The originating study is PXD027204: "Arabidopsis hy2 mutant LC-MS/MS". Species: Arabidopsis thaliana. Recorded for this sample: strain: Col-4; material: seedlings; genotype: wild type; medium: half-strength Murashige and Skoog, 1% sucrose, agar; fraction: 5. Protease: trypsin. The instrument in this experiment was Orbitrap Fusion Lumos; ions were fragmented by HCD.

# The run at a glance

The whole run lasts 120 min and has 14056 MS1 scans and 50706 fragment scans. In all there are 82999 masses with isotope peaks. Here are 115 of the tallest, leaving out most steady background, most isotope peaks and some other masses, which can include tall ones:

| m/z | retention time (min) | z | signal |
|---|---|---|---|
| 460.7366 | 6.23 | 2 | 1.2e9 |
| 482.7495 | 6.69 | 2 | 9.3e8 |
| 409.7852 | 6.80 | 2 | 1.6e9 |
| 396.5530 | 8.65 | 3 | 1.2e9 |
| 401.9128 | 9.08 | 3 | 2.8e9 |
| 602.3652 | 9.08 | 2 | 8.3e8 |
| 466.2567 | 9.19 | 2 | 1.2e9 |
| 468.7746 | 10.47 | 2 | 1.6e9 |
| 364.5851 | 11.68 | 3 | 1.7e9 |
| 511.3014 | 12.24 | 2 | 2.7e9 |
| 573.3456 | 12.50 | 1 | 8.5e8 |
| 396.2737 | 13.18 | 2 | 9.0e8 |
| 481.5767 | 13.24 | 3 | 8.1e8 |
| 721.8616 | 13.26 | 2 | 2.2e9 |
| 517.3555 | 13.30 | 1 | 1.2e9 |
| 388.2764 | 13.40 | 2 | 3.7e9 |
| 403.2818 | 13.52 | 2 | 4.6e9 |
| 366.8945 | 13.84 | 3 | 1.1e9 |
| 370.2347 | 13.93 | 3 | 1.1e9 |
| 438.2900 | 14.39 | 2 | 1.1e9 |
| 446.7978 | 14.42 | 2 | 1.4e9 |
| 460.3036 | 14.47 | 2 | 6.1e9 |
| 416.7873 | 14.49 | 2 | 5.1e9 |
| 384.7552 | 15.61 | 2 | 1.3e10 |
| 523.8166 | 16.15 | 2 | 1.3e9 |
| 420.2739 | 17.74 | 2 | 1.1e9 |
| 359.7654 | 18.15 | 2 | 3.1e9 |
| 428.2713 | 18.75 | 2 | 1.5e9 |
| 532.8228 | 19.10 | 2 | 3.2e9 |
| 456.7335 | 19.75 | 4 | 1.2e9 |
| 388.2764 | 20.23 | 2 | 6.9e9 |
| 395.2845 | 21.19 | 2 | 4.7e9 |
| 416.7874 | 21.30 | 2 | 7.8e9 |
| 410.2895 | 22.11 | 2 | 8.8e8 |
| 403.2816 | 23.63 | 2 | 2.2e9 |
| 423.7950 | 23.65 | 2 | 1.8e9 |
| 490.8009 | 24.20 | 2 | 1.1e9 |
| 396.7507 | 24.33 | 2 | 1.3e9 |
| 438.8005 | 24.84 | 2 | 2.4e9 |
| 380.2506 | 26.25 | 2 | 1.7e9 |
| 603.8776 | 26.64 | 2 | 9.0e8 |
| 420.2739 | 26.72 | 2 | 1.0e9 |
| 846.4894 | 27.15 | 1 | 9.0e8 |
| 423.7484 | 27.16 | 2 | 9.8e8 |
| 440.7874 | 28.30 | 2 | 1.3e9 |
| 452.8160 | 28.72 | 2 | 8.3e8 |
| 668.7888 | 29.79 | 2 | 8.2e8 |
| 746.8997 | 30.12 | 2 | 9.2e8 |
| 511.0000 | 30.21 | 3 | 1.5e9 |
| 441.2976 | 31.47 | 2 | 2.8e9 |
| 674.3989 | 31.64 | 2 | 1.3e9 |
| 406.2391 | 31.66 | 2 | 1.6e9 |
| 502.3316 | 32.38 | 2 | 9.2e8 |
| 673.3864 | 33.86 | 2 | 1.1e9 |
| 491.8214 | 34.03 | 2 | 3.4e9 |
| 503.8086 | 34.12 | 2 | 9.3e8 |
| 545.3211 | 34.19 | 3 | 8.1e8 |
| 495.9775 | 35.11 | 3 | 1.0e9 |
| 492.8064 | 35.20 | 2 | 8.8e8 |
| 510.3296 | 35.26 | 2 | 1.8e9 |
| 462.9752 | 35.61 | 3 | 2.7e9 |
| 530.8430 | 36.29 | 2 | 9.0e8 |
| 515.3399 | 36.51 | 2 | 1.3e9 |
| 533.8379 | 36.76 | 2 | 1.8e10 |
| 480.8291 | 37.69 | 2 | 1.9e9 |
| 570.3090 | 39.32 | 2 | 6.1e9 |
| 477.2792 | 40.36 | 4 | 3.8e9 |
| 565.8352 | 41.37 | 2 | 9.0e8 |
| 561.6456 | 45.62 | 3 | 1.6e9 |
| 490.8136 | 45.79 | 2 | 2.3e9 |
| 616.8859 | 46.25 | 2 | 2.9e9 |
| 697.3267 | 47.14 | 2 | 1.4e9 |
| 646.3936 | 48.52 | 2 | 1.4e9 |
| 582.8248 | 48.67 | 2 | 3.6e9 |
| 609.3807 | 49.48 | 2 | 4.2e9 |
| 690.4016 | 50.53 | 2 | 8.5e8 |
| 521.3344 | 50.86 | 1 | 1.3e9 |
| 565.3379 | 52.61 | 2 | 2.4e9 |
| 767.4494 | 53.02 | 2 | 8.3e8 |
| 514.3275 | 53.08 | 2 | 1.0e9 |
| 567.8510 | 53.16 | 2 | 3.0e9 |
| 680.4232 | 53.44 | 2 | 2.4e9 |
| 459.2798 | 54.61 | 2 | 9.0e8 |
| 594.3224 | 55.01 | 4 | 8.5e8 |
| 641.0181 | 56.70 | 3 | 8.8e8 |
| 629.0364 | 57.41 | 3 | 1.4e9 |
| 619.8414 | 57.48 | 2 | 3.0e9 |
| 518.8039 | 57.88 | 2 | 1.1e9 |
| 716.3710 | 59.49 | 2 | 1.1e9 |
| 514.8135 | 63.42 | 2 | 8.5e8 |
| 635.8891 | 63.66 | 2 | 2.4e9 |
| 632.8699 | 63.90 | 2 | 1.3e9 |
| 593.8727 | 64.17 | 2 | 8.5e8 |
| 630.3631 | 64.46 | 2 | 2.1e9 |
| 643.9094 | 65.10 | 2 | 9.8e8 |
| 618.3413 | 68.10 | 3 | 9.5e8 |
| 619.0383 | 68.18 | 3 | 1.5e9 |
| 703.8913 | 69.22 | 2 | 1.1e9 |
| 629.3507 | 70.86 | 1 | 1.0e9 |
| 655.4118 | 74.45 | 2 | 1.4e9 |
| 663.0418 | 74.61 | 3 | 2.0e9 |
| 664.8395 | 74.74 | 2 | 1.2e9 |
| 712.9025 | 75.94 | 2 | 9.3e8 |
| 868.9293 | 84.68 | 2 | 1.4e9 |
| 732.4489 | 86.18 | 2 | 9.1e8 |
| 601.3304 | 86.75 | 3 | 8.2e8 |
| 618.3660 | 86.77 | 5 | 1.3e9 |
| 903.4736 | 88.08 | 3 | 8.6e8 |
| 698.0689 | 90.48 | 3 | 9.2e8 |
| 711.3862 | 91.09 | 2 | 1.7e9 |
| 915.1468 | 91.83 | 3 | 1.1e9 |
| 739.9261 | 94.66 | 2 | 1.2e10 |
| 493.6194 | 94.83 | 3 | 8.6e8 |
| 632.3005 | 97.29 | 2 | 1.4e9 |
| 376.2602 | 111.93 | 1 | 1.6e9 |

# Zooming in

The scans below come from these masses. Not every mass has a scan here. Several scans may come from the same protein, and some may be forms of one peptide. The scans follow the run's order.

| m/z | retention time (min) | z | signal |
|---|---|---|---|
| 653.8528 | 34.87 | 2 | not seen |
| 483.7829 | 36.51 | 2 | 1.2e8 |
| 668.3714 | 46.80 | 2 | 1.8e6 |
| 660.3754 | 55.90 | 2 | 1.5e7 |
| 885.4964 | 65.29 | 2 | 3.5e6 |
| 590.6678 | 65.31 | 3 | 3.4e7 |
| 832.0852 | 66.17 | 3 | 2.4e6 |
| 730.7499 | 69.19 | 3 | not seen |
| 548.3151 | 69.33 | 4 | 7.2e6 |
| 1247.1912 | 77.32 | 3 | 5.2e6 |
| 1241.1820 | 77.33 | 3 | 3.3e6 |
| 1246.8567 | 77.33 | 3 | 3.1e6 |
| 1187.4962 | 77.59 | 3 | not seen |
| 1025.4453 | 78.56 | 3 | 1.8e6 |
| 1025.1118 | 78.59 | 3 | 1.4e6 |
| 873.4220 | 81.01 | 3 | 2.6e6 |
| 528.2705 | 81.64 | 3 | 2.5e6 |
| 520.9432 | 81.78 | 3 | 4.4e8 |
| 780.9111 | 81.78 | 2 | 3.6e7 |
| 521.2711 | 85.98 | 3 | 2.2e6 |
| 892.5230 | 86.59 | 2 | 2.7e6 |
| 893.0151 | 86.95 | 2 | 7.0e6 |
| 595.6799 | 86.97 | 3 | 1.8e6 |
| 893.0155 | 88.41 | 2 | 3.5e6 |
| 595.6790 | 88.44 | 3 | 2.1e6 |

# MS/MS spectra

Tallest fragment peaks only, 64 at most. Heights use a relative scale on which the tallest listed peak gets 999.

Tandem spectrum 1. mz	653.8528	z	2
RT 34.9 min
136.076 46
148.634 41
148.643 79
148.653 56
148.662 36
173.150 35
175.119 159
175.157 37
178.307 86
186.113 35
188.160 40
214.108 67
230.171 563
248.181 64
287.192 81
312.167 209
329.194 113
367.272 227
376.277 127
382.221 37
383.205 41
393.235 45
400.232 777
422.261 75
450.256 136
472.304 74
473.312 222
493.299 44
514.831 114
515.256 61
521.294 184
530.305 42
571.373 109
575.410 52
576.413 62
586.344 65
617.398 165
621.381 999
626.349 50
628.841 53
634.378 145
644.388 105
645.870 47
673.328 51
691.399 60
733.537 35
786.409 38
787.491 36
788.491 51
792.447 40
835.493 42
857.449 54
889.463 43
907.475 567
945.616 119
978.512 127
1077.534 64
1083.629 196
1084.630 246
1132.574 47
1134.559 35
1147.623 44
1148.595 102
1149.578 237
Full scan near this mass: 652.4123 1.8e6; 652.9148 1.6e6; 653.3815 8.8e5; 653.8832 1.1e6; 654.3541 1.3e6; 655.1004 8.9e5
Peak annotations: y1 +R at 175.119 | y3 +PG at 329.194 | y4 +A at 400.232 | y5 +D at 515.256 | y7 +GT at 673.328 | y8 +L at 786.409 | y9 +A at 857.449 | b1 +(tmt)-G at 287.192 | b2 +Y at 450.256 | b3 +A at 521.294 | b4 +L at 634.378 | b5 +G at 691.399 | b6 +T at 792.447 | b7 +D at 907.475 | b8 +A at 978.512 | y3-NH3 at 312.167 | y4-H2O at 382.221 | y4-NH3 at 383.205 | b7-H2O at 889.463 | a2 at 422.261 | a3 at 493.299 | immonium Y at 136.076 | cleaved tag at 230.171
Assignment: (tmt)-GYALGTDAPGR (0.99)
Protein: Myrosinase 1 (TGG1, P37702) (or a close relative)

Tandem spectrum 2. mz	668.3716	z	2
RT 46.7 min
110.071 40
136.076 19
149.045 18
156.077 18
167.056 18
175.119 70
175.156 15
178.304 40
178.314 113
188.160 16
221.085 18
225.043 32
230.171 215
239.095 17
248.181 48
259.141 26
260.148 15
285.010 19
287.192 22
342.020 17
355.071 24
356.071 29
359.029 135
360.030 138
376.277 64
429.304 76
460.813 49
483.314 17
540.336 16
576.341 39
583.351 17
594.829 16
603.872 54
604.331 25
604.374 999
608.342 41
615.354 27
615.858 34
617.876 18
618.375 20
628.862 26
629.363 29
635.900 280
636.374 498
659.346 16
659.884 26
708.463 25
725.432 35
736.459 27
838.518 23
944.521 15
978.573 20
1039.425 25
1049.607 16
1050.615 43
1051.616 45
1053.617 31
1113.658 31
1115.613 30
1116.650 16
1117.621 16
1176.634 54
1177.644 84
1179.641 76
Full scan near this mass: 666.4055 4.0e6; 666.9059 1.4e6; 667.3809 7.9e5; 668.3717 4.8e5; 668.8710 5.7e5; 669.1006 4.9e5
Peak annotations: y1 +R at 175.119 | b1 +(tmt)-G at 287.192 | b4 +M(ox)IG at 604.331 | y2-NH3 at 259.141 | y7-CH4SO at 725.432 | y8-CH4SO at 838.518 | b3-CH4SO at 483.314 | b4-CH4SO at 540.336 | b6-CH4SO at 736.459 | a4 at 576.341 | p-CH4SO++ at 636.374 | cleaved tag at 230.171
Assignment: (tmt)-GM(ox)IGPVM(ox)ITR (0.90)
Protein: Myrosinase 1 (TGG1, P37702)

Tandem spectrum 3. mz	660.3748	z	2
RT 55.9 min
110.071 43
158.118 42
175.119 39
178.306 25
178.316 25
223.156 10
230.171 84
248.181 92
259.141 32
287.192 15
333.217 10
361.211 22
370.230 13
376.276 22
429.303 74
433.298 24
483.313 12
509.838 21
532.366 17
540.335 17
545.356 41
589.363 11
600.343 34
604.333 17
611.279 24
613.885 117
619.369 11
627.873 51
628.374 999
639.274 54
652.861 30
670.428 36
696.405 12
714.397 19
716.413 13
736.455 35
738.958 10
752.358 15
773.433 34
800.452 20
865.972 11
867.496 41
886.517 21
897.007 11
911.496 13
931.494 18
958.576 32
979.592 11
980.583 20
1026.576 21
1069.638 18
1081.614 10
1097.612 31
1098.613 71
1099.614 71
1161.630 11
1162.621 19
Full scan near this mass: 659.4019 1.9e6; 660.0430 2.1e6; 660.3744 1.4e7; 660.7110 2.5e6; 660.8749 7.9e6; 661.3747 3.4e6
Against scan 2, this peptide measures about 15.99 Da lighter. Recurring here: that scan's b1, b4 and y1.
Peak annotations: y1 +R at 175.119 | y6 at 716.413 | y7 +G at 773.433 | y8 +I at 886.517 | b1 +(tmt)-G at 287.192 | b4 +M(ox)IG at 604.333 | b6 +PV at 800.452 | b7 +M at 931.494 | y2-NH3 at 259.141 | b2-CH4SO at 370.230 | b3-CH4SO at 483.313 | b4-CH4SO at 540.335 | b6-CH4SO at 736.455 | b7-CH4SO at 867.496 | b8-CH4SO at 980.583 | b8-H2O at 1026.576 | p-CH4SO++ at 628.374 | cleaved tag at 230.171
Assignment: (tmt)-GM(ox)IGPVMITR (0.90)
Protein: Myrosinase 1 (TGG1, P37702)

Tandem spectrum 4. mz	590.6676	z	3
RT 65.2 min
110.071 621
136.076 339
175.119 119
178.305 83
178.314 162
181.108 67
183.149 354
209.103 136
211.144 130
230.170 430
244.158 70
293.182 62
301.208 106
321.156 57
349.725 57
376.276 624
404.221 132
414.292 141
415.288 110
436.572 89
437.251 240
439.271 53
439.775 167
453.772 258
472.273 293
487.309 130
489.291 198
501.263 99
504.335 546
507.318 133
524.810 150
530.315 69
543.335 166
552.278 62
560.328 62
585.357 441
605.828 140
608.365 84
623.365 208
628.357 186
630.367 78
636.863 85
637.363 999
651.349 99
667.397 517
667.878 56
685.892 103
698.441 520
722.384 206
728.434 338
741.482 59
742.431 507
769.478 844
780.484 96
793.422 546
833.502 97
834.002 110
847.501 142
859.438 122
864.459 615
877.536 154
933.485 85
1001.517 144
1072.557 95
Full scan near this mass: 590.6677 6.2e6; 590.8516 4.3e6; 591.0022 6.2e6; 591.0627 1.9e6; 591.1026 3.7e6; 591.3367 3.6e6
Peak annotations: y1 +R at 175.119 | y3 +VY at 437.251 | y4 +D at 552.278 | y5 +V at 651.349 | y6 +A at 722.384 | y7 +A at 793.422 | y8 +A at 864.459 | y9 +H at 1001.517 | y9++ at 501.263 | y10 +A at 1072.557 | b2 +(tmt)-NQ at 472.273 | b3 +L at 585.357 | b4 +L at 698.441 | b5 +A at 769.478 | b6++ +H at 453.772 | b7++ +A at 489.291 | b8++ +A at 524.810 | b9++ +A at 560.328 | y2-NH3 at 321.156 | a5 at 741.482 | internal-AH-CO at 181.108 | internal-AH at 209.103 | immonium H at 110.071 | immonium Y at 136.076 | cleaved tag at 230.170
Assignment: (tmt)-NQLLAHAAAVDVYR (0.99)
Protein: Myrosinase 1 (TGG1, P37702)

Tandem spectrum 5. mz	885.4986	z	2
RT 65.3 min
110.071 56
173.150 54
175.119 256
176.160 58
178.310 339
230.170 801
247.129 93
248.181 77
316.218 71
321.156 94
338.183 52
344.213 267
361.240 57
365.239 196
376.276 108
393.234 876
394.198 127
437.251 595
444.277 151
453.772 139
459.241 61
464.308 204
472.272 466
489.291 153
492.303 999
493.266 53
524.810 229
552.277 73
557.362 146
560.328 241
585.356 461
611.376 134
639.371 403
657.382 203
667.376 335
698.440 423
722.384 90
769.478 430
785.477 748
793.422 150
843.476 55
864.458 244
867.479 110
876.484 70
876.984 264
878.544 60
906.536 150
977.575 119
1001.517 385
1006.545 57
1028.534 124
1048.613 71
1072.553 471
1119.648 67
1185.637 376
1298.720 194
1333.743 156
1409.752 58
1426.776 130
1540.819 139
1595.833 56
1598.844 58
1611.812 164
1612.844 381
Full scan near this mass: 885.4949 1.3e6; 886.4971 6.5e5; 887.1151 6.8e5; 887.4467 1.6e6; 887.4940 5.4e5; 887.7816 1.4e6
Same neutral mass as scan 4, at another charge and at about the same time. The peaks in common include that scan's y1, y3, y4, y6, y7, y8, y9 and y10.
Peak annotations: y1 +R at 175.119 | y2 +Y at 338.183 | y3 +V at 437.251 | y4 +D at 552.277 | y6 +AV at 722.384 | y7 +A at 793.422 | y8 +A at 864.458 | y9 +H at 1001.517 | y10 +A at 1072.553 | y11 +L at 1185.637 | y12 +L at 1298.720 | y13 +Q at 1426.776 | b1 +(tmt)-N at 344.213 | b2 +Q at 472.272 | b3 +L at 585.356 | b4 +L at 698.440 | b5 +A at 769.478 | b6 +H at 906.536 | b7 +A at 977.575 | b7++ at 489.291 | b8 +A at 1048.613 | b8++ at 524.810 | b9 +A at 1119.648 | b9++ at 560.328 | b11 +VD at 1333.743 | b11++ at 667.376 | y2-NH3 at 321.156 | y13-NH3 at 1409.752 | a1 at 316.218 | a2 at 444.277 | a3 at 557.362 | a6 at 878.544 | p-NH3++ at 876.984 | immonium H at 110.071 | cleaved tag at 230.170
Assignment: (tmt)-NQLLAHAAAVDVYR (0.99)
Protein: Myrosinase 1 (TGG1, P37702)

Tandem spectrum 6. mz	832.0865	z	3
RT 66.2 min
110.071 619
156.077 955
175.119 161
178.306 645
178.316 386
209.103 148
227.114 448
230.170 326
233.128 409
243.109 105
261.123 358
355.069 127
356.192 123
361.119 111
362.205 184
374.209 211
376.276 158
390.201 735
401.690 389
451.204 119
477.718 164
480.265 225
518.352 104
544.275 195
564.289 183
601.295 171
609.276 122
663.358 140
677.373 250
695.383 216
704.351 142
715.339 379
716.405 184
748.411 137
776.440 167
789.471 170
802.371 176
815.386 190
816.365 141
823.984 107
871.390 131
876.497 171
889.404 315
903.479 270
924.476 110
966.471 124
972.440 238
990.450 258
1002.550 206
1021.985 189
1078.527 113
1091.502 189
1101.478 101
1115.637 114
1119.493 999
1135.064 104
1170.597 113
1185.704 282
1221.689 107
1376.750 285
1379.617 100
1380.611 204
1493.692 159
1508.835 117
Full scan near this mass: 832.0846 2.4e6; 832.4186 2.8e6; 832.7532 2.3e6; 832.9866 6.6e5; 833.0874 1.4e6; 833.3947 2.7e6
Peak annotations: y1 +H at 156.077 | y2 +A at 227.114 | y6 at 695.383 | y8 +AH at 903.479 | y9 +V at 1002.550 | y10 +I at 1115.637 | b1 +(tmt)-C(cam) at 390.201 | b3 +PG at 544.275 | b4 +G at 601.295 | b5 +N at 715.339 | b6 +S at 802.371 | b7 +S at 889.404 | b8 +T at 990.450 | b9 +E at 1119.493 | b11 +PY at 1379.617 | y2-H2O at 209.103 | b7-H2O at 871.390 | b8-H2O at 972.440 | b9-H2O at 1101.478 | a1 at 362.205 | a9 at 1091.502 | internal-PY-CO at 233.128 | internal-NQ at 243.109 | internal-PY at 261.123 | internal-NQL at 356.192 | internal-PYI at 374.209 | internal-AHNQ at 451.204 | immonium H at 110.071 | cleaved tag at 230.170
Assignment: (tmt)-C(cam)PGGNSSTEPYIVAHNQLLAH (0.99)
Protein: Myrosinase 1 (TGG1, P37702)

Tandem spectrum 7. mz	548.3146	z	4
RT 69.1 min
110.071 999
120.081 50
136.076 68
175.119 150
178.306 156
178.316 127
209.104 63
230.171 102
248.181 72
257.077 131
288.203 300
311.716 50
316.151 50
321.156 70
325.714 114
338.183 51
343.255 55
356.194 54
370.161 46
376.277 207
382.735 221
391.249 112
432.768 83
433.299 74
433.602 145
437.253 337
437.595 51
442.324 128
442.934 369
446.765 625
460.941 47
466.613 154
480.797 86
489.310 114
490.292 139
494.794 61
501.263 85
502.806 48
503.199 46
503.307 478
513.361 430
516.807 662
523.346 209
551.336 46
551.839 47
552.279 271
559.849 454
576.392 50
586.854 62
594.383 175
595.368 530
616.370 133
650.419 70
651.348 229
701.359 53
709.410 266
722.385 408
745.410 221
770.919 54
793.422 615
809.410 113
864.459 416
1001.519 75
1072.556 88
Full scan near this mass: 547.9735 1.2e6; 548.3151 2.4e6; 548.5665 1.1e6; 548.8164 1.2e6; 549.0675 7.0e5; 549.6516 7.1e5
Against scan 5, this peptide measures about 420.25 Da heavier. The peaks in common include that scan's y2, y3, y4, y6, y7, y8, y9 and y10.
Peak annotations: y1 +R at 175.119 | y2 +Y at 338.183 | y3 +V at 437.253 | y4 +D at 552.279 | y5 +V at 651.348 | y6 +A at 722.385 | y7 +A at 793.422 | y8 +A at 864.459 | y9 +H at 1001.519 | y9++ at 501.263 | y10 +A at 1072.556 | y14++ at 770.919 | b1 +(tmt)-I at 343.255 | b2 +V at 442.324 | b3 +A at 513.361 | b4 +H at 650.419 | b4++ at 325.714 | b5++ +N at 382.735 | b6++ +Q at 446.765 | b7++ +L at 503.307 | b8++ +L at 559.849 | b9++ +A at 595.368 | b10+++ +H at 442.934 | b11+++ +A at 466.613 | b12+++ +A at 490.292 | y2-NH3 at 321.156 | b7-NH3++ at 494.794 | b8-NH3++ at 551.336 | b9-NH3++ at 586.854 | internal-AH at 209.104 | internal-NQL at 356.194 | immonium H at 110.071 | immonium Y at 136.076 | cleaved tag at 230.171 | b8-NH3++ iso1 at 551.839
Assignment: (tmt)-IVAHNQLLAHAAAVDVYR (0.99)
Protein: Myrosinase 1 (TGG1, P37702)

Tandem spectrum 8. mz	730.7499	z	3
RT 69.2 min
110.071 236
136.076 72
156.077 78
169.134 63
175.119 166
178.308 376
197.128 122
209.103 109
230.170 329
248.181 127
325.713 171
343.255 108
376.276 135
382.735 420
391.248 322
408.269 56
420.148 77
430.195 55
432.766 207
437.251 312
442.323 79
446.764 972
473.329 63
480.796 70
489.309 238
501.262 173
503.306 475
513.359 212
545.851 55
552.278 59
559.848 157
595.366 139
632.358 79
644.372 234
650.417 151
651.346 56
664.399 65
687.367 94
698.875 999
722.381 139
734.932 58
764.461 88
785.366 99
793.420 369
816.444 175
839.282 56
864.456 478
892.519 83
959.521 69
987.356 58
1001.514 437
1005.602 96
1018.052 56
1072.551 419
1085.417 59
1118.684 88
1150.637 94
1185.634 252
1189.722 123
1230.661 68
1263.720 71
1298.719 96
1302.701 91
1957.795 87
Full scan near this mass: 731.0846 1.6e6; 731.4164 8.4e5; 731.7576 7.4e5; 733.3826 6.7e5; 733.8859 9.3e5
Same neutral mass as scan 7, in a different charge state and at about the same time. The peaks in common include that scan's y4, y5, y6, y7, y8, y9, y9++ and y10.
Peak annotations: y1 +R at 175.119 | y3 +VY at 437.251 | y4 +D at 552.278 | y5 +V at 651.346 | y6 +A at 722.381 | y7 +A at 793.420 | y8 +A at 864.456 | y9 +H at 1001.514 | y9++ at 501.262 | y10 +A at 1072.551 | y11 +L at 1185.634 | y12 +L at 1298.719 | b1 +(tmt)-I at 343.255 | b2 +V at 442.323 | b3 +A at 513.359 | b4 +H at 650.417 | b4++ at 325.713 | b5 +N at 764.461 | b5++ at 382.735 | b6 +Q at 892.519 | b6++ at 446.764 | b7 +L at 1005.602 | b7++ at 503.306 | b8 +L at 1118.684 | b8++ at 559.848 | b9 +A at 1189.722 | b9++ at 595.366 | b12++ +HAA at 734.932 | internal-AH at 209.103 | immonium H at 110.071 | immonium Y at 136.076 | cleaved tag at 230.170
Assignment: (tmt)-IVAHNQLLAHAAAVDVYR (0.99)
Protein: Myrosinase 1 (TGG1, P37702)

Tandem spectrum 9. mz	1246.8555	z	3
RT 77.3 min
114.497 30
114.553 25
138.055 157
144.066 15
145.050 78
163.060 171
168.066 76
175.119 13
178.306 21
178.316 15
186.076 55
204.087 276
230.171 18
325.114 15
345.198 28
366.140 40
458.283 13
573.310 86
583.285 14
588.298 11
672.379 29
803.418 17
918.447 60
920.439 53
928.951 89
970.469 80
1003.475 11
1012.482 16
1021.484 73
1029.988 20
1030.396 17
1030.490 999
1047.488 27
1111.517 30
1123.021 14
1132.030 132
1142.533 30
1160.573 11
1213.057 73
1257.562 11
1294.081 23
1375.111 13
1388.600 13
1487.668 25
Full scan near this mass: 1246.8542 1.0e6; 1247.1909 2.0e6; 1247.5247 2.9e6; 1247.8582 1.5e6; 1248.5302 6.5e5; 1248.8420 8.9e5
Peak annotations: y1 +R at 175.119 | y5 at 583.285 | b1 +(tmt)-D at 345.198 | b2 +I at 458.283 | b3 +D at 573.310 | b4 +V at 672.379 | b5 +M at 803.418 | b6 +D at 918.447 | b7 +E at 1047.488 | b8 +L at 1160.573 | HexNAc fragment at 138.055 | HexNAc fragment at 144.066 | HexNAc-2H2O at 168.066 | HexNAc-H2O at 186.076 | HexNAc at 204.087 | HexHexNAc at 366.140 | Y0++ at 928.951 | Y1++ at 1030.490 | Y2++ at 1132.030 | Y3++ at 1213.057 | Y4++ at 1294.081 | Y5++ at 1375.111 | cleaved tag at 230.171
Assignment: (tmt)-DIDVMDELNSTGYR plus an N-glycan near 1882 Da; its composition is open (0.90)
Protein: Myrosinase 1 (TGG1, P37702)

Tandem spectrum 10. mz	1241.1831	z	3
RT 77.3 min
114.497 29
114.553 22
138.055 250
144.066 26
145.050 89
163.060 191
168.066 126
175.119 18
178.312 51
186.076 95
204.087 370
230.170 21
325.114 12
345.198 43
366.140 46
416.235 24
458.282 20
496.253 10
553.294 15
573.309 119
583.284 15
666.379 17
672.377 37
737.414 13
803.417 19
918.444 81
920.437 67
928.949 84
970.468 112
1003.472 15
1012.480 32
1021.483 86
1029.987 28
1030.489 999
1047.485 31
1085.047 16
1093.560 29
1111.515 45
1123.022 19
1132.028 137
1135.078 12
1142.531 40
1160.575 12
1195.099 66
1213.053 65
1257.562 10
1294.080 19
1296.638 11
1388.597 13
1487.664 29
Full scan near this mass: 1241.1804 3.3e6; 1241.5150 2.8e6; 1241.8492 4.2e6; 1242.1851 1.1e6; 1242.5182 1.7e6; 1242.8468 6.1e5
Peak annotations: y1 +R at 175.119 | y4 +TGY at 496.253 | y5 +S at 583.284 | b1 +(tmt)-D at 345.198 | b2 +I at 458.282 | b3 +D at 573.309 | b4 +V at 672.377 | b5 +M at 803.417 | b6 +D at 918.444 | b7 +E at 1047.485 | b8 +L at 1160.575 | HexNAc fragment at 138.055 | HexNAc fragment at 144.066 | HexNAc-2H2O at 168.066 | HexNAc-H2O at 186.076 | HexNAc at 204.087 | HexHexNAc at 366.140 | Y0++ at 928.949 | Y1++ at 1030.489 | Y2++ at 1132.028 | Y3++ at 1213.053 | Y4++ at 1294.080 | cleaved tag at 230.170
Assignment: (tmt)-DIDVMDELN(HexNAc2Hex9)STGYR (0.90)
Protein: Myrosinase 1 (TGG1, P37702)

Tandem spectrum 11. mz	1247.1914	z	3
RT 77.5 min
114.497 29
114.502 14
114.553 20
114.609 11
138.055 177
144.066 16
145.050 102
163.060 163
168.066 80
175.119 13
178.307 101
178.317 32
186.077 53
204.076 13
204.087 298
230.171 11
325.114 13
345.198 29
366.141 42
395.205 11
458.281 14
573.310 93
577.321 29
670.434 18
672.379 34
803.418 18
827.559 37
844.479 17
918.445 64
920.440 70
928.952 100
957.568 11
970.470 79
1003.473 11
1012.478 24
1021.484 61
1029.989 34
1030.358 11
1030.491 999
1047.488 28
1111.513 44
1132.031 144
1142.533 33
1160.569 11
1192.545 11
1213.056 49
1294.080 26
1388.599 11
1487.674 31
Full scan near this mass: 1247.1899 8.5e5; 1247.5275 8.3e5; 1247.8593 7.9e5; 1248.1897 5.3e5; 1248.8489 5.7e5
Peak annotations: y1 +R at 175.119 | y3 +GY at 395.205 | b1 +(tmt)-D at 345.198 | b2 +I at 458.281 | b3 +D at 573.310 | b4 +V at 672.379 | b5 +M at 803.418 | b6 +D at 918.445 | b7 +E at 1047.488 | b8 +L at 1160.569 | HexNAc fragment at 138.055 | HexNAc fragment at 144.066 | HexNAc-2H2O at 168.066 | HexNAc-H2O at 186.077 | HexNAc at 204.087 | HexHexNAc at 366.141 | Y0++ at 928.952 | Y1++ at 1030.491 | Y2++ at 1132.031 | Y3++ at 1213.056 | Y4++ at 1294.080 | cleaved tag at 230.171
Assignment: (tmt)-DIDVMDELNSTGYR with an N-glycan of about 1882 Da, composition not settled, taking the precursor as the M+1 isotope peak (0.90)
Protein: Myrosinase 1 (TGG1, P37702)

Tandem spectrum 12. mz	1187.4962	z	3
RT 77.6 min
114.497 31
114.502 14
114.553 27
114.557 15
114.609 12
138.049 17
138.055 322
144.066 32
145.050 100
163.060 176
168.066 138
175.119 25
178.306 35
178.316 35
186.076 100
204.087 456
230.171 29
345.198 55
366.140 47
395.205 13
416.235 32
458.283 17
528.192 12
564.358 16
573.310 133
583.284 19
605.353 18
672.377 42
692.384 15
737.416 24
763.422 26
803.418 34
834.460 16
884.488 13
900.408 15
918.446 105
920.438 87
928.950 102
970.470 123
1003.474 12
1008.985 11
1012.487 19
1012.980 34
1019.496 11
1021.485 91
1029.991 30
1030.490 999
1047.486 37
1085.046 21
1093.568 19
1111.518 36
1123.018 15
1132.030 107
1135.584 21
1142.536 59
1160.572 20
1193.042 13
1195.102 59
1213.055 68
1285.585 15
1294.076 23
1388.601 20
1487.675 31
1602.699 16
Peak annotations: y1 +R at 175.119 | y3 +GY at 395.205 | y5 +ST at 583.284 | b1 +(tmt)-D at 345.198 | b2 +I at 458.283 | b3 +D at 573.310 | b4 +V at 672.377 | b5 +M at 803.418 | b6 +D at 918.446 | b7 +E at 1047.486 | b8 +L at 1160.572 | a7 at 1019.496 | HexNAc fragment at 138.055 | HexNAc fragment at 144.066 | HexNAc-2H2O at 168.066 | HexNAc-H2O at 186.076 | HexNAc at 204.087 | HexHexNAc at 366.140 | Hex2HexNAc at 528.192 | Y0++ at 928.950 | Y1++ at 1030.490 | Y2++ at 1132.030 | Y3++ at 1213.055 | Y4++ at 1294.076 | cleaved tag at 230.171
Assignment: (tmt)-DIDVMDELN(HexNAc2Hex8)STGYR selected as M+1 (0.90)
Protein: Myrosinase 1 (TGG1, P37702)

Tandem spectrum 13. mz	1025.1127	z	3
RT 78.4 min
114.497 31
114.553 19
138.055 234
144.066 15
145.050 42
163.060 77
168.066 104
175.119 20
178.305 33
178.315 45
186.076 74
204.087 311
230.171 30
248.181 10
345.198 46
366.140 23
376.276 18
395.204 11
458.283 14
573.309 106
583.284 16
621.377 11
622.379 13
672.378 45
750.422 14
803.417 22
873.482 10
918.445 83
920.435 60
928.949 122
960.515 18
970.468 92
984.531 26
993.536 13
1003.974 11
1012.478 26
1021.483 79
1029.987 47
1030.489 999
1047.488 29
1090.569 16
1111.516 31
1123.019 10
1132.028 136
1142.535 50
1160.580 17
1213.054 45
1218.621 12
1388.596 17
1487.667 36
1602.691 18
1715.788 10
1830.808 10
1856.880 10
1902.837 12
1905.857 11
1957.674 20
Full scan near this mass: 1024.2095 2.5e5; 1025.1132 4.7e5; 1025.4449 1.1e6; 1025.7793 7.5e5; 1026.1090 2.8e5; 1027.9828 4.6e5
Peak annotations: y1 +R at 175.119 | y3 +GY at 395.204 | y5 +ST at 583.284 | b1 +(tmt)-D at 345.198 | b2 +I at 458.283 | b3 +D at 573.309 | b4 +V at 672.378 | b5 +M at 803.417 | b6 +D at 918.445 | b7 +E at 1047.488 | b8 +L at 1160.580 | HexNAc fragment at 138.055 | HexNAc fragment at 144.066 | HexNAc-2H2O at 168.066 | HexNAc-H2O at 186.076 | HexNAc at 204.087 | HexHexNAc at 366.140 | Y0++ at 928.949 | Y1++ at 1030.489 | Y2++ at 1132.028 | Y3++ at 1213.054 | Y0 at 1856.880 | cleaved tag at 230.171
Assignment: (tmt)-DIDVMDELN(HexNAc2Hex5)STGYR (0.90)
Protein: Myrosinase 1 (TGG1, P37702)

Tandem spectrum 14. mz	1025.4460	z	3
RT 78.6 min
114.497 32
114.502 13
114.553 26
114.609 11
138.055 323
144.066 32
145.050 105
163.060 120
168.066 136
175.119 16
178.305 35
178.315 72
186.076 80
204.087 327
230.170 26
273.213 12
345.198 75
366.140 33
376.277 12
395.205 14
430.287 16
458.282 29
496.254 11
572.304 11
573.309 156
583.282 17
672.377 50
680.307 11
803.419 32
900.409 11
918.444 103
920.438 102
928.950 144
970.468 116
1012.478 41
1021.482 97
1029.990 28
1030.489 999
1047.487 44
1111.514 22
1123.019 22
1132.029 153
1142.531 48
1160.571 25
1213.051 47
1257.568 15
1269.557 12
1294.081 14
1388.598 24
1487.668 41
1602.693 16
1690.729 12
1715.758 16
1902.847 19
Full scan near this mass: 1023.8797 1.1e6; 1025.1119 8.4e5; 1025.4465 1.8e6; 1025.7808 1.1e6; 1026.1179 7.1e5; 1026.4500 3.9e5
Peak annotations: y1 +R at 175.119 | y3 +GY at 395.205 | y4 +T at 496.254 | y5 +S at 583.282 | b1 +(tmt)-D at 345.198 | b2 +I at 458.282 | b3 +D at 573.309 | b4 +V at 672.377 | b5 +M at 803.419 | b6 +D at 918.444 | b7 +E at 1047.487 | b8 +L at 1160.571 | y6-NH3 at 680.307 | a2 at 430.287 | HexNAc fragment at 138.055 | HexNAc fragment at 144.066 | HexNAc-2H2O at 168.066 | HexNAc-H2O at 186.076 | HexNAc at 204.087 | HexHexNAc at 366.140 | Y0++ at 928.950 | Y1++ at 1030.489 | Y2++ at 1132.029 | Y3++ at 1213.051 | Y4++ at 1294.081 | cleaved tag at 230.170
Assignment: (tmt)-DIDVMDELN(HexNAc2Hex5)STGYR selected as M+1 (0.90)
Protein: Myrosinase 1 (TGG1, P37702)

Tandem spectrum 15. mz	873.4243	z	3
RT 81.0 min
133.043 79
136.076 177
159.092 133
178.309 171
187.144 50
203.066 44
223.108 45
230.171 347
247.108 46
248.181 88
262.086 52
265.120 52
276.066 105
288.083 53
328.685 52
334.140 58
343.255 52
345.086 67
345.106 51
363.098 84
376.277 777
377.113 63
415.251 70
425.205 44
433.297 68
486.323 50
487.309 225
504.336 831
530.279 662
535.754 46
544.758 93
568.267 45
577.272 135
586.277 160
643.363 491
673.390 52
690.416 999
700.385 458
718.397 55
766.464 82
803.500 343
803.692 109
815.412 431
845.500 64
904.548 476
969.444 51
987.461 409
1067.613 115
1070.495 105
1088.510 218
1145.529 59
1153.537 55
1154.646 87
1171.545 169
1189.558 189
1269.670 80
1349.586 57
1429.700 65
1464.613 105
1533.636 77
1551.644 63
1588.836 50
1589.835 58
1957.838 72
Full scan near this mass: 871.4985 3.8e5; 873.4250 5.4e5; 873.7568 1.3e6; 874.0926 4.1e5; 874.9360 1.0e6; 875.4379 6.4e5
Peak annotations: y1 +K(tmt) at 376.277 | y2 +Q at 504.336 | y3 +W at 690.416 | y4 +L at 803.500 | y5 +T at 904.548 | y6 +Y at 1067.613 | y7 +S at 1154.646 | y8 +D at 1269.670 | y9 +C(cam) at 1429.700 | b3 +(tmt)-GGA at 415.251 | b4 +D at 530.279 | b5 +L at 643.363 | b6 +G at 700.385 | b7 +N(deam) at 815.412 | b9 +GD at 987.461 | b10 +T at 1088.510 | b11 +T at 1189.558 | b12 +C(cam) at 1349.586 | b13 +D at 1464.613 | b14 +S at 1551.644 | y2-H2O at 486.323 | y2-NH3 at 487.309 | y3-NH3 at 673.390 | b9-H2O at 969.444 | b10-H2O at 1070.495 | b11-H2O at 1171.545 | b14-H2O at 1533.636 | internal-DS at 203.066 | internal-YT-H2O at 247.108 | internal-TC(cam) at 262.086 | internal-YT at 265.120 | internal-C(cam)D at 276.066 | internal-N(deam)GD at 288.083 | internal-C(cam)DS-H2O at 345.086 | internal-GN(deam)GD at 345.106 | internal-C(cam)DS at 363.098 | internal-TC(cam)D at 377.113 | immonium C(cam) at 133.043 | immonium Y at 136.076 | immonium W at 159.092 | cleaved tag at 230.171
Assignment: (tmt)-GGADLGN(deam)GDTTC(cam)DSYTLWQK(tmt) (0.99)
Protein: Myrosinase 1 (TGG1, P37702)

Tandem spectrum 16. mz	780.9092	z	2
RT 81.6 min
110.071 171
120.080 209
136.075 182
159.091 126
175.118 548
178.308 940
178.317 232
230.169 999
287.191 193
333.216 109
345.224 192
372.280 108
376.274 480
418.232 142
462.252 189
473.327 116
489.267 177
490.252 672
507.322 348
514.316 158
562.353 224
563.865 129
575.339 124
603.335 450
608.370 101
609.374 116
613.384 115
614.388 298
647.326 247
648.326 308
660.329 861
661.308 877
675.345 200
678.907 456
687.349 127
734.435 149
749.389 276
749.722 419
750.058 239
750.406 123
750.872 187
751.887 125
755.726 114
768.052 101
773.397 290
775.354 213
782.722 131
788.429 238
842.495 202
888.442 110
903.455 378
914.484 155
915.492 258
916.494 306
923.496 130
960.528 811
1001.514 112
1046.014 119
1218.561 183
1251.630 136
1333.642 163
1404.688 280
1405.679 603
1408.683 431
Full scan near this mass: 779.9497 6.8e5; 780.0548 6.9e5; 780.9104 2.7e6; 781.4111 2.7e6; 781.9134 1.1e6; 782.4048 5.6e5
Peak annotations: y1 +R at 175.118 | y5 at 647.326 | b1 +(tmt)-G at 287.191 | b3 +LN at 514.316 | b4 +V at 613.384 | b6 +WD at 914.484 | b7 +S at 1001.514 | a2 at 372.280 | immonium H at 110.071 | immonium F at 120.080 | immonium W at 159.091 | cleaved tag at 230.169
Assignment: (tmt)-GLNVWDSFTHR (0.90)
Protein: Myrosinase 1 (TGG1, P37702)

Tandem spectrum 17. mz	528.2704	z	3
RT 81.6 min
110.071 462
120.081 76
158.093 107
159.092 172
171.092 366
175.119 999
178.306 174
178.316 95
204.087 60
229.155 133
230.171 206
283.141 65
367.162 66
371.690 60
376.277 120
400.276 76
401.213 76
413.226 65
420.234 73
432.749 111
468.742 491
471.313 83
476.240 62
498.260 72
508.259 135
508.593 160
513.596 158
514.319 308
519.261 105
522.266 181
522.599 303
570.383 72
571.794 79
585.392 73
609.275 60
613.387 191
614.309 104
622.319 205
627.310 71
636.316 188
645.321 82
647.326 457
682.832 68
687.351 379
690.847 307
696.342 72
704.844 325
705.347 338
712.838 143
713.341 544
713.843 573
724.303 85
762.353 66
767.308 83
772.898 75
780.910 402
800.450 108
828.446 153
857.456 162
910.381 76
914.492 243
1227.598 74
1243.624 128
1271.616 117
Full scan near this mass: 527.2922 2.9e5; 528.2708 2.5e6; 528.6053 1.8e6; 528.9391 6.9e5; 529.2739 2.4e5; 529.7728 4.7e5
Compared with scan 16, this peptide measures about 21.99 Da heavier. Shared peaks include that scan's b3, b4, y1 and y5.
Peak annotations: y1 +R at 175.119 | y3 +TH at 413.226 | y5 +SF at 647.326 | b2 +(tmt)-GL at 400.276 | b3 +N at 514.319 | b4 +V at 613.387 | b9 at 1271.616 | b10++ +H at 704.844 | y1-NH3 at 158.093 | y6-NH3 at 767.308 | a4 at 585.392 | a9 at 1243.624 | p-H2O+++ at 522.266 | p-NH3+++ at 522.599 | immonium H at 110.071 | immonium F at 120.081 | immonium W at 159.092 | cleaved tag at 230.171 | b10++ iso1 at 705.347
Assignment: (tmt)-GLNVWDSFTHR + a sodium ion in place of a proton (+21.982 Da) (site open) (0.90)
Protein: Myrosinase 1 (TGG1, P37702)

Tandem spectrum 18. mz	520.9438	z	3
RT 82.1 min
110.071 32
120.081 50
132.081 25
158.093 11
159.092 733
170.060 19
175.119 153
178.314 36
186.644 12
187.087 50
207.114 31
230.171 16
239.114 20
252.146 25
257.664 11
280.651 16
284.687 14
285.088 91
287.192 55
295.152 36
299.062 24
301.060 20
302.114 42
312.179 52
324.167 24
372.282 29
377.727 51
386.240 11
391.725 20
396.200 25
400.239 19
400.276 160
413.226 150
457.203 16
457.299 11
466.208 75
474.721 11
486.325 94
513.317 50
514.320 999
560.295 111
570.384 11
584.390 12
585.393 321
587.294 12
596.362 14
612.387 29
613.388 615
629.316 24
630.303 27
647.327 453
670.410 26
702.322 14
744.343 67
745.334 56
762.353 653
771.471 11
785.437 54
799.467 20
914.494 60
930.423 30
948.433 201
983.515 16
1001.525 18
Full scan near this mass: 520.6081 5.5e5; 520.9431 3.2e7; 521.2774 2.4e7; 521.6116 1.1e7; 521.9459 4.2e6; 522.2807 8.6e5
The same neutral mass as scan 16, at another charge. Shared peaks include scan 16's b1, b3, b4, b6, b7, y1 and y5.
Peak annotations: y1 +R at 175.119 | y2 +H at 312.179 | y3 +T at 413.226 | y3++ at 207.114 | y4 +F at 560.295 | y4++ at 280.651 | y5 +S at 647.327 | y5++ at 324.167 | y6 +D at 762.353 | y7 +W at 948.433 | y7++ at 474.721 | b1 +(tmt)-G at 287.192 | b2 +L at 400.276 | b3 +N at 514.320 | b4 +V at 613.388 | b5 +W at 799.467 | b6 +D at 914.494 | b7 +S at 1001.525 | y1-NH3 at 158.093 | y2-NH3 at 295.152 | y3-NH3 at 396.200 | y5-H2O at 629.316 | y5-NH3 at 630.303 | y6-H2O at 744.343 | y6-NH3 at 745.334 | y7-H2O at 930.423 | y7-NH3++ at 466.208 | b4-NH3 at 596.362 | b7-H2O at 983.515 | a2 at 372.282 | a3 at 486.325 | a4 at 585.393 | a5 at 771.471 | internal-TH at 239.114 | internal-WD at 302.114 | immonium H at 110.071 | immonium F at 120.081 | immonium W at 159.092 | cleaved tag at 230.171
Assignment: (tmt)-GLNVWDSFTHR (0.99)
Protein: Myrosinase 1 (TGG1, P37702)

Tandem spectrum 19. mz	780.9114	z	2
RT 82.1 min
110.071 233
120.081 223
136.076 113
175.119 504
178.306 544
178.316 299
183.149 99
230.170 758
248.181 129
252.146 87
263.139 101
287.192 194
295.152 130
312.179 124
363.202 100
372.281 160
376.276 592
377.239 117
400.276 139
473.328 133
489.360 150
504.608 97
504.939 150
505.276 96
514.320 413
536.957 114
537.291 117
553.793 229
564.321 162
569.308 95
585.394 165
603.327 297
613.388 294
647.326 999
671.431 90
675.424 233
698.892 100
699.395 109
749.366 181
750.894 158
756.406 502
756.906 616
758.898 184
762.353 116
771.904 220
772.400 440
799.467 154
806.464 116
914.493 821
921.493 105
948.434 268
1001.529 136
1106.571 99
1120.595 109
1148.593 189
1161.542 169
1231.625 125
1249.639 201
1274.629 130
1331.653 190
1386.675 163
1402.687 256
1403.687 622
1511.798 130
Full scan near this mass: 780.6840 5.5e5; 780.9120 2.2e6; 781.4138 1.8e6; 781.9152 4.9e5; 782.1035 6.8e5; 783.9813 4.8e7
Same neutral mass as scan 18, at another charge and at about the same time. The peaks in common include scan 18's b5, b6, b7, y1, y2, y5, y6 and y7.
Peak annotations: y1 +R at 175.119 | y2 +H at 312.179 | y5 +SFT at 647.326 | y6 +D at 762.353 | y7 +W at 948.434 | y9 +NV at 1161.542 | y10 +L at 1274.629 | b1 +(tmt)-G at 287.192 | b2 +L at 400.276 | b3 +N at 514.320 | b4 +V at 613.388 | b5 +W at 799.467 | b6 +D at 914.493 | b7 +S at 1001.529 | b8 +F at 1148.593 | b9 +T at 1249.639 | y2-NH3 at 295.152 | b9-H2O at 1231.625 | a2 at 372.281 | a4 at 585.394 | a8 at 1120.595 | p-H2O++ at 771.904 | p-NH3++ at 772.400 | immonium H at 110.071 | immonium F at 120.081 | cleaved tag at 230.170
Assignment: (tmt)-GLNVWDSFTHR (0.99)
Protein: Myrosinase 1 (TGG1, P37702)
Probable second peptide in the scan: (tmt)-THHGK(tmt)DYVDPPPAPLLDMGELK(tmt) [z=4] - y1 at 376.276 | y2 at 489.360 | y4 at 675.424 | y5 at 806.464 | y6 at 921.493 | b9 at 1511.798

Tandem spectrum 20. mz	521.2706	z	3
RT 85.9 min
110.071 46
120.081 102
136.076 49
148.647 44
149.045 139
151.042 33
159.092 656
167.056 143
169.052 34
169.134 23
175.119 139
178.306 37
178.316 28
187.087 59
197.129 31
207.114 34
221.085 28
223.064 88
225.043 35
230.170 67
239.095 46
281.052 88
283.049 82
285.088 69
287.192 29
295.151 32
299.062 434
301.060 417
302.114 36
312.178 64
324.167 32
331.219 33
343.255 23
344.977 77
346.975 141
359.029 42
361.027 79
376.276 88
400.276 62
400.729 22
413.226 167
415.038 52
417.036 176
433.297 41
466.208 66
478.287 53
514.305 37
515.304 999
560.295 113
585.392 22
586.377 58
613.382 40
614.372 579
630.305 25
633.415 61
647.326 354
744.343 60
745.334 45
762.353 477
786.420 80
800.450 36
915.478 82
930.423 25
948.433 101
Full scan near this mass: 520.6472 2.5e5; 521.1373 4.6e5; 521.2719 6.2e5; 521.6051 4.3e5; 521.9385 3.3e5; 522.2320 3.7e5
Relative to scan 18, this peptide measures about 0.98 Da heavier. Recurring here: that scan's y2, y3, y3++, y4, y5, y5++, y6 and y7. Moved by the same mass: scan 18's b3 to 515.304, b4 to 614.372, b5 to 800.450, b6 to 915.478.
Peak annotations: y1 +R at 175.119 | y2 +H at 312.178 | y3 +T at 413.226 | y3++ at 207.114 | y4 +F at 560.295 | y5 +S at 647.326 | y5++ at 324.167 | y6 +D at 762.353 | y7 +W at 948.433 | b1 +(tmt)-G at 287.192 | b2 +L at 400.276 | b3 +N(deam) at 515.304 | b4 +V at 614.372 | b5 +W at 800.450 | b6 +D at 915.478 | y2-NH3 at 295.151 | y5-NH3 at 630.305 | y6-H2O at 744.343 | y6-NH3 at 745.334 | y7-H2O at 930.423 | y7-NH3++ at 466.208 | a4 at 586.377 | internal-WD at 302.114 | immonium H at 110.071 | immonium F at 120.081 | immonium W at 159.092 | cleaved tag at 230.170
Assignment: (tmt)-GLN(deam)VWDSFTHR (0.99)
Protein: Myrosinase 1 (TGG1, P37702)

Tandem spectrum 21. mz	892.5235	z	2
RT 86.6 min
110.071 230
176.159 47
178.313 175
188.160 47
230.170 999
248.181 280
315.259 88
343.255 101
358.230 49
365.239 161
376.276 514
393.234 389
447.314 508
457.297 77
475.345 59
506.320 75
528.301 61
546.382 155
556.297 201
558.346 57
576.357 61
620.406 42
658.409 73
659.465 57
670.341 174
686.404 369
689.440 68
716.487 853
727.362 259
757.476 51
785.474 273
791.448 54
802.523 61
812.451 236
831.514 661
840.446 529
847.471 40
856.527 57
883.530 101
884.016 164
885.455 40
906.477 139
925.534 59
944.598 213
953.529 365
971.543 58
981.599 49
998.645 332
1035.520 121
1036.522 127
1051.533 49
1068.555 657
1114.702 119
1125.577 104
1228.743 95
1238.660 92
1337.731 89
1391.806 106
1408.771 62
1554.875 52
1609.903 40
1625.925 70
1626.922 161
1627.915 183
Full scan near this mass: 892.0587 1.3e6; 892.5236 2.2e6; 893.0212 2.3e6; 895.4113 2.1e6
Peak annotations: y1 +K(tmt) at 376.276 | y2 +A at 447.314 | y3 +V at 546.382 | y4 +L at 659.465 | y5 +G at 716.487 | y6 +D at 831.514 | y7 +I at 944.598 | y9 +GL at 1114.702 | y10 +N at 1228.743 | y11 +Y at 1391.806 | b1 +(tmt)-Y at 393.234 | b2 +Y at 556.297 | b3 +N at 670.341 | b4 +G at 727.362 | b5 +L at 840.446 | b6 +I at 953.529 | b7 +D at 1068.555 | b8 +G at 1125.577 | b9 +L at 1238.660 | b10 +V at 1337.731 | b11 +A at 1408.771 | b7-NH3 at 1051.533 | a1 at 365.239 | a2 at 528.301 | a5 at 812.451 | a6 at 925.534 | p-NH3++ at 884.016 | cleaved tag at 230.170
Assignment: (tmt)-YYNGLIDGLVAK(tmt) (0.99)
Protein: Myrosinase 1 (TGG1, P37702)

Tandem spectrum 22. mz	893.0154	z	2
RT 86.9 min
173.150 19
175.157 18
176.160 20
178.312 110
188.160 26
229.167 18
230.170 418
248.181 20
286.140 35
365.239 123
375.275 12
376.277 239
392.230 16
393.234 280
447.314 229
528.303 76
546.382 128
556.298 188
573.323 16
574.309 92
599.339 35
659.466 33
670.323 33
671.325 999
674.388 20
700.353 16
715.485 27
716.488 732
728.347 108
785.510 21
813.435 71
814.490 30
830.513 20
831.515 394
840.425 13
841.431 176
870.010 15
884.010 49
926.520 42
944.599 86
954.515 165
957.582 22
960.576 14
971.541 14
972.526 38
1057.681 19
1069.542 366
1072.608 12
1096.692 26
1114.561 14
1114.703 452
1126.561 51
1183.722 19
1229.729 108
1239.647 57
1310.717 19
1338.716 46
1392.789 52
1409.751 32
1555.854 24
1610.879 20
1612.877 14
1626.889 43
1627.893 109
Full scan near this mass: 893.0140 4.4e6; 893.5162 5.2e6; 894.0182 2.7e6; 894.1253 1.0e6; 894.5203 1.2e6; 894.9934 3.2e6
Compared with scan 21, the neutral mass is about 0.98 Da heavier. Recurring here: scan 21's y1, y2, y3, y4, y5, y6, y7 and y9. Moved by the same mass: that scan's b3 to 671.325, b4 to 728.347, b5 to 841.431, b6 to 954.515, b7 to 1069.542.
Peak annotations: y1 +K(tmt) at 376.277 | y2 +A at 447.314 | y3 +V at 546.382 | y4 +L at 659.466 | y5 +G at 716.488 | y6 +D at 831.515 | y7 +I at 944.599 | y8 +L at 1057.681 | y9 +G at 1114.703 | y10 +N(deam) at 1229.729 | y11 +Y at 1392.789 | b1 +(tmt)-Y at 393.234 | b2 +Y at 556.298 | b3 +N(deam) at 671.325 | b4 +G at 728.347 | b5 +L at 841.431 | b6 +I at 954.515 | b7 +D at 1069.542 | b8 +G at 1126.561 | b9 +L at 1239.647 | b10 +V at 1338.716 | b11 +A at 1409.751 | y6-NH3 at 814.490 | y9-H2O at 1096.692 | a1 at 365.239 | a2 at 528.303 | a4 at 700.353 | a5 at 813.435 | a6 at 926.520 | a10 at 1310.717 | p-H2O++ at 884.010 | internal-N(deam)GL at 286.140 | cleaved tag at 230.170
Assignment: (tmt)-YYN(deam)GLIDGLVAK(tmt) (0.99)
Protein: Myrosinase 1 (TGG1, P37702)

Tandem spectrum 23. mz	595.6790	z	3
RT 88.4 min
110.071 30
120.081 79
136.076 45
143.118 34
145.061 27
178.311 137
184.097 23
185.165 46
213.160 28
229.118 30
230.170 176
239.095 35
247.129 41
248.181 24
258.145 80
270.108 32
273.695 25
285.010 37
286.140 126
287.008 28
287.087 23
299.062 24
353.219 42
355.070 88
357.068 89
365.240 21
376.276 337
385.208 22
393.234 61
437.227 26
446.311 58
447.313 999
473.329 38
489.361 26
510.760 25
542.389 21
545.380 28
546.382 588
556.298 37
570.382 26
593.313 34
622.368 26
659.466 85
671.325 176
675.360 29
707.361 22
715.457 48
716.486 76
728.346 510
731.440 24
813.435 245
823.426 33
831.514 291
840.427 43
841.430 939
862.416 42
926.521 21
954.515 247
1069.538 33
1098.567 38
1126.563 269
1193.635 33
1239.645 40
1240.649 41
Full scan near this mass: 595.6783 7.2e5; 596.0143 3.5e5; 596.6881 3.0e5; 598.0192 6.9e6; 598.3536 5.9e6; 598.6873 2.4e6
Same neutral mass as scan 22, in a different charge state. Recurring here: that scan's b8, b9, y1, y2, y3, y4, y5 and y6.
Peak annotations: y1 +K(tmt) at 376.276 | y2 +A at 447.313 | y3 +V at 546.382 | y3++ at 273.695 | y4 +L at 659.466 | y5 +G at 716.486 | y6 +D at 831.514 | b1 +(tmt)-Y at 393.234 | b2 +Y at 556.298 | b3 +N(deam) at 671.325 | b4 +G at 728.346 | b5 +L at 841.430 | b6 +I at 954.515 | b7 +D at 1069.538 | b8 +G at 1126.563 | b9 +L at 1239.645 | b5-H2O at 823.426 | a1 at 365.240 | a5 at 813.435 | a6 at 926.521 | a8 at 1098.567 | internal-LV-CO at 185.165 | internal-LV at 213.160 | internal-ID at 229.118 | internal-N(deam)GL at 286.140 | internal-DGLV at 385.208 | immonium Y at 136.076 | cleaved tag at 230.170 | b9 iso1 at 1240.649
Assignment: (tmt)-YYN(deam)GLIDGLVAK(tmt) (0.99)
Protein: Myrosinase 1 (TGG1, P37702)

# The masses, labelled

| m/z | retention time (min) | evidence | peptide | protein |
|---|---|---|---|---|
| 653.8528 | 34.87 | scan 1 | (tmt)-GYALGTDAPGR | TGG1 (or a close relative) |
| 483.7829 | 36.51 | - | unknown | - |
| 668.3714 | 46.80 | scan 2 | (tmt)-GM(ox)IGPVM(ox)ITR | TGG1 |
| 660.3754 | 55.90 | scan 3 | (tmt)-GM(ox)IGPVMITR | TGG1 |
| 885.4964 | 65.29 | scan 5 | (tmt)-NQLLAHAAAVDVYR | TGG1 |
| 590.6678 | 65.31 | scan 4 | (tmt)-NQLLAHAAAVDVYR | TGG1 |
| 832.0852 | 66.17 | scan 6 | (tmt)-C(cam)PGGNSSTEPYIVAHNQLLAH | TGG1 |
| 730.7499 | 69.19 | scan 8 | (tmt)-IVAHNQLLAHAAAVDVYR | TGG1 |
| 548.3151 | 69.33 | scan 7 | (tmt)-IVAHNQLLAHAAAVDVYR | TGG1 |
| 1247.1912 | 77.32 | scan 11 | (tmt)-DIDVMDELNSTGYR carrying about 1882 Da of N-glycan of unsettled composition, taking the precursor as the M+1 isotope peak | TGG1 |
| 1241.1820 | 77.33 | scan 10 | (tmt)-DIDVMDELN(HexNAc2Hex9)STGYR | TGG1 |
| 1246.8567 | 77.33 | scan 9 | (tmt)-DIDVMDELNSTGYR plus an N-glycan near 1882 Da; its composition is open | TGG1 |
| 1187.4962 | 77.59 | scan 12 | (tmt)-DIDVMDELN(HexNAc2Hex8)STGYR selected as M+1 | TGG1 |
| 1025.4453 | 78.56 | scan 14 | (tmt)-DIDVMDELN(HexNAc2Hex5)STGYR selected as M+1 | TGG1 |
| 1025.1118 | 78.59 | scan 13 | (tmt)-DIDVMDELN(HexNAc2Hex5)STGYR | TGG1 |
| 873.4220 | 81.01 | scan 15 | (tmt)-GGADLGN(deam)GDTTC(cam)DSYTLWQK(tmt) | TGG1 |
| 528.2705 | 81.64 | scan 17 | (tmt)-GLNVWDSFTHR plus a sodium ion in place of a proton (+21.982 Da), site not determined | TGG1 |
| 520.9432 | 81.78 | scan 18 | (tmt)-GLNVWDSFTHR | TGG1 |
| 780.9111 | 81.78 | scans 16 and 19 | (tmt)-GLNVWDSFTHR | TGG1 |
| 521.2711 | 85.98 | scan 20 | (tmt)-GLN(deam)VWDSFTHR | TGG1 |
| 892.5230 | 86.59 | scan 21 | (tmt)-YYNGLIDGLVAK(tmt) | TGG1 |
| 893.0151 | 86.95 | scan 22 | (tmt)-YYN(deam)GLIDGLVAK(tmt) | TGG1 |
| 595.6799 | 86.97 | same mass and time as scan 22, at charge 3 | (tmt)-YYN(deam)GLIDGLVAK(tmt) | TGG1 |
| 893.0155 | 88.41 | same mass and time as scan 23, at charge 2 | (tmt)-YYN(deam)GLIDGLVAK(tmt) | TGG1 |
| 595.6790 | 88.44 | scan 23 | (tmt)-YYN(deam)GLIDGLVAK(tmt) | TGG1 |

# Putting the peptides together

- Scans 1, 2, 3, 4, 5, 6, 7, 8, 9, 10, 11, 12, 13, 14, 15, 16, 17, 18, 19, 20, 21, 22 and 23: 9 peptides of Myrosinase 1 (TGG1, P37702). These scans cover residues 65-75, 80-113, 138-149, 213-223, 232-260 and 269-278 of its 541 residues. 1 of the peptides could also come from a close relative.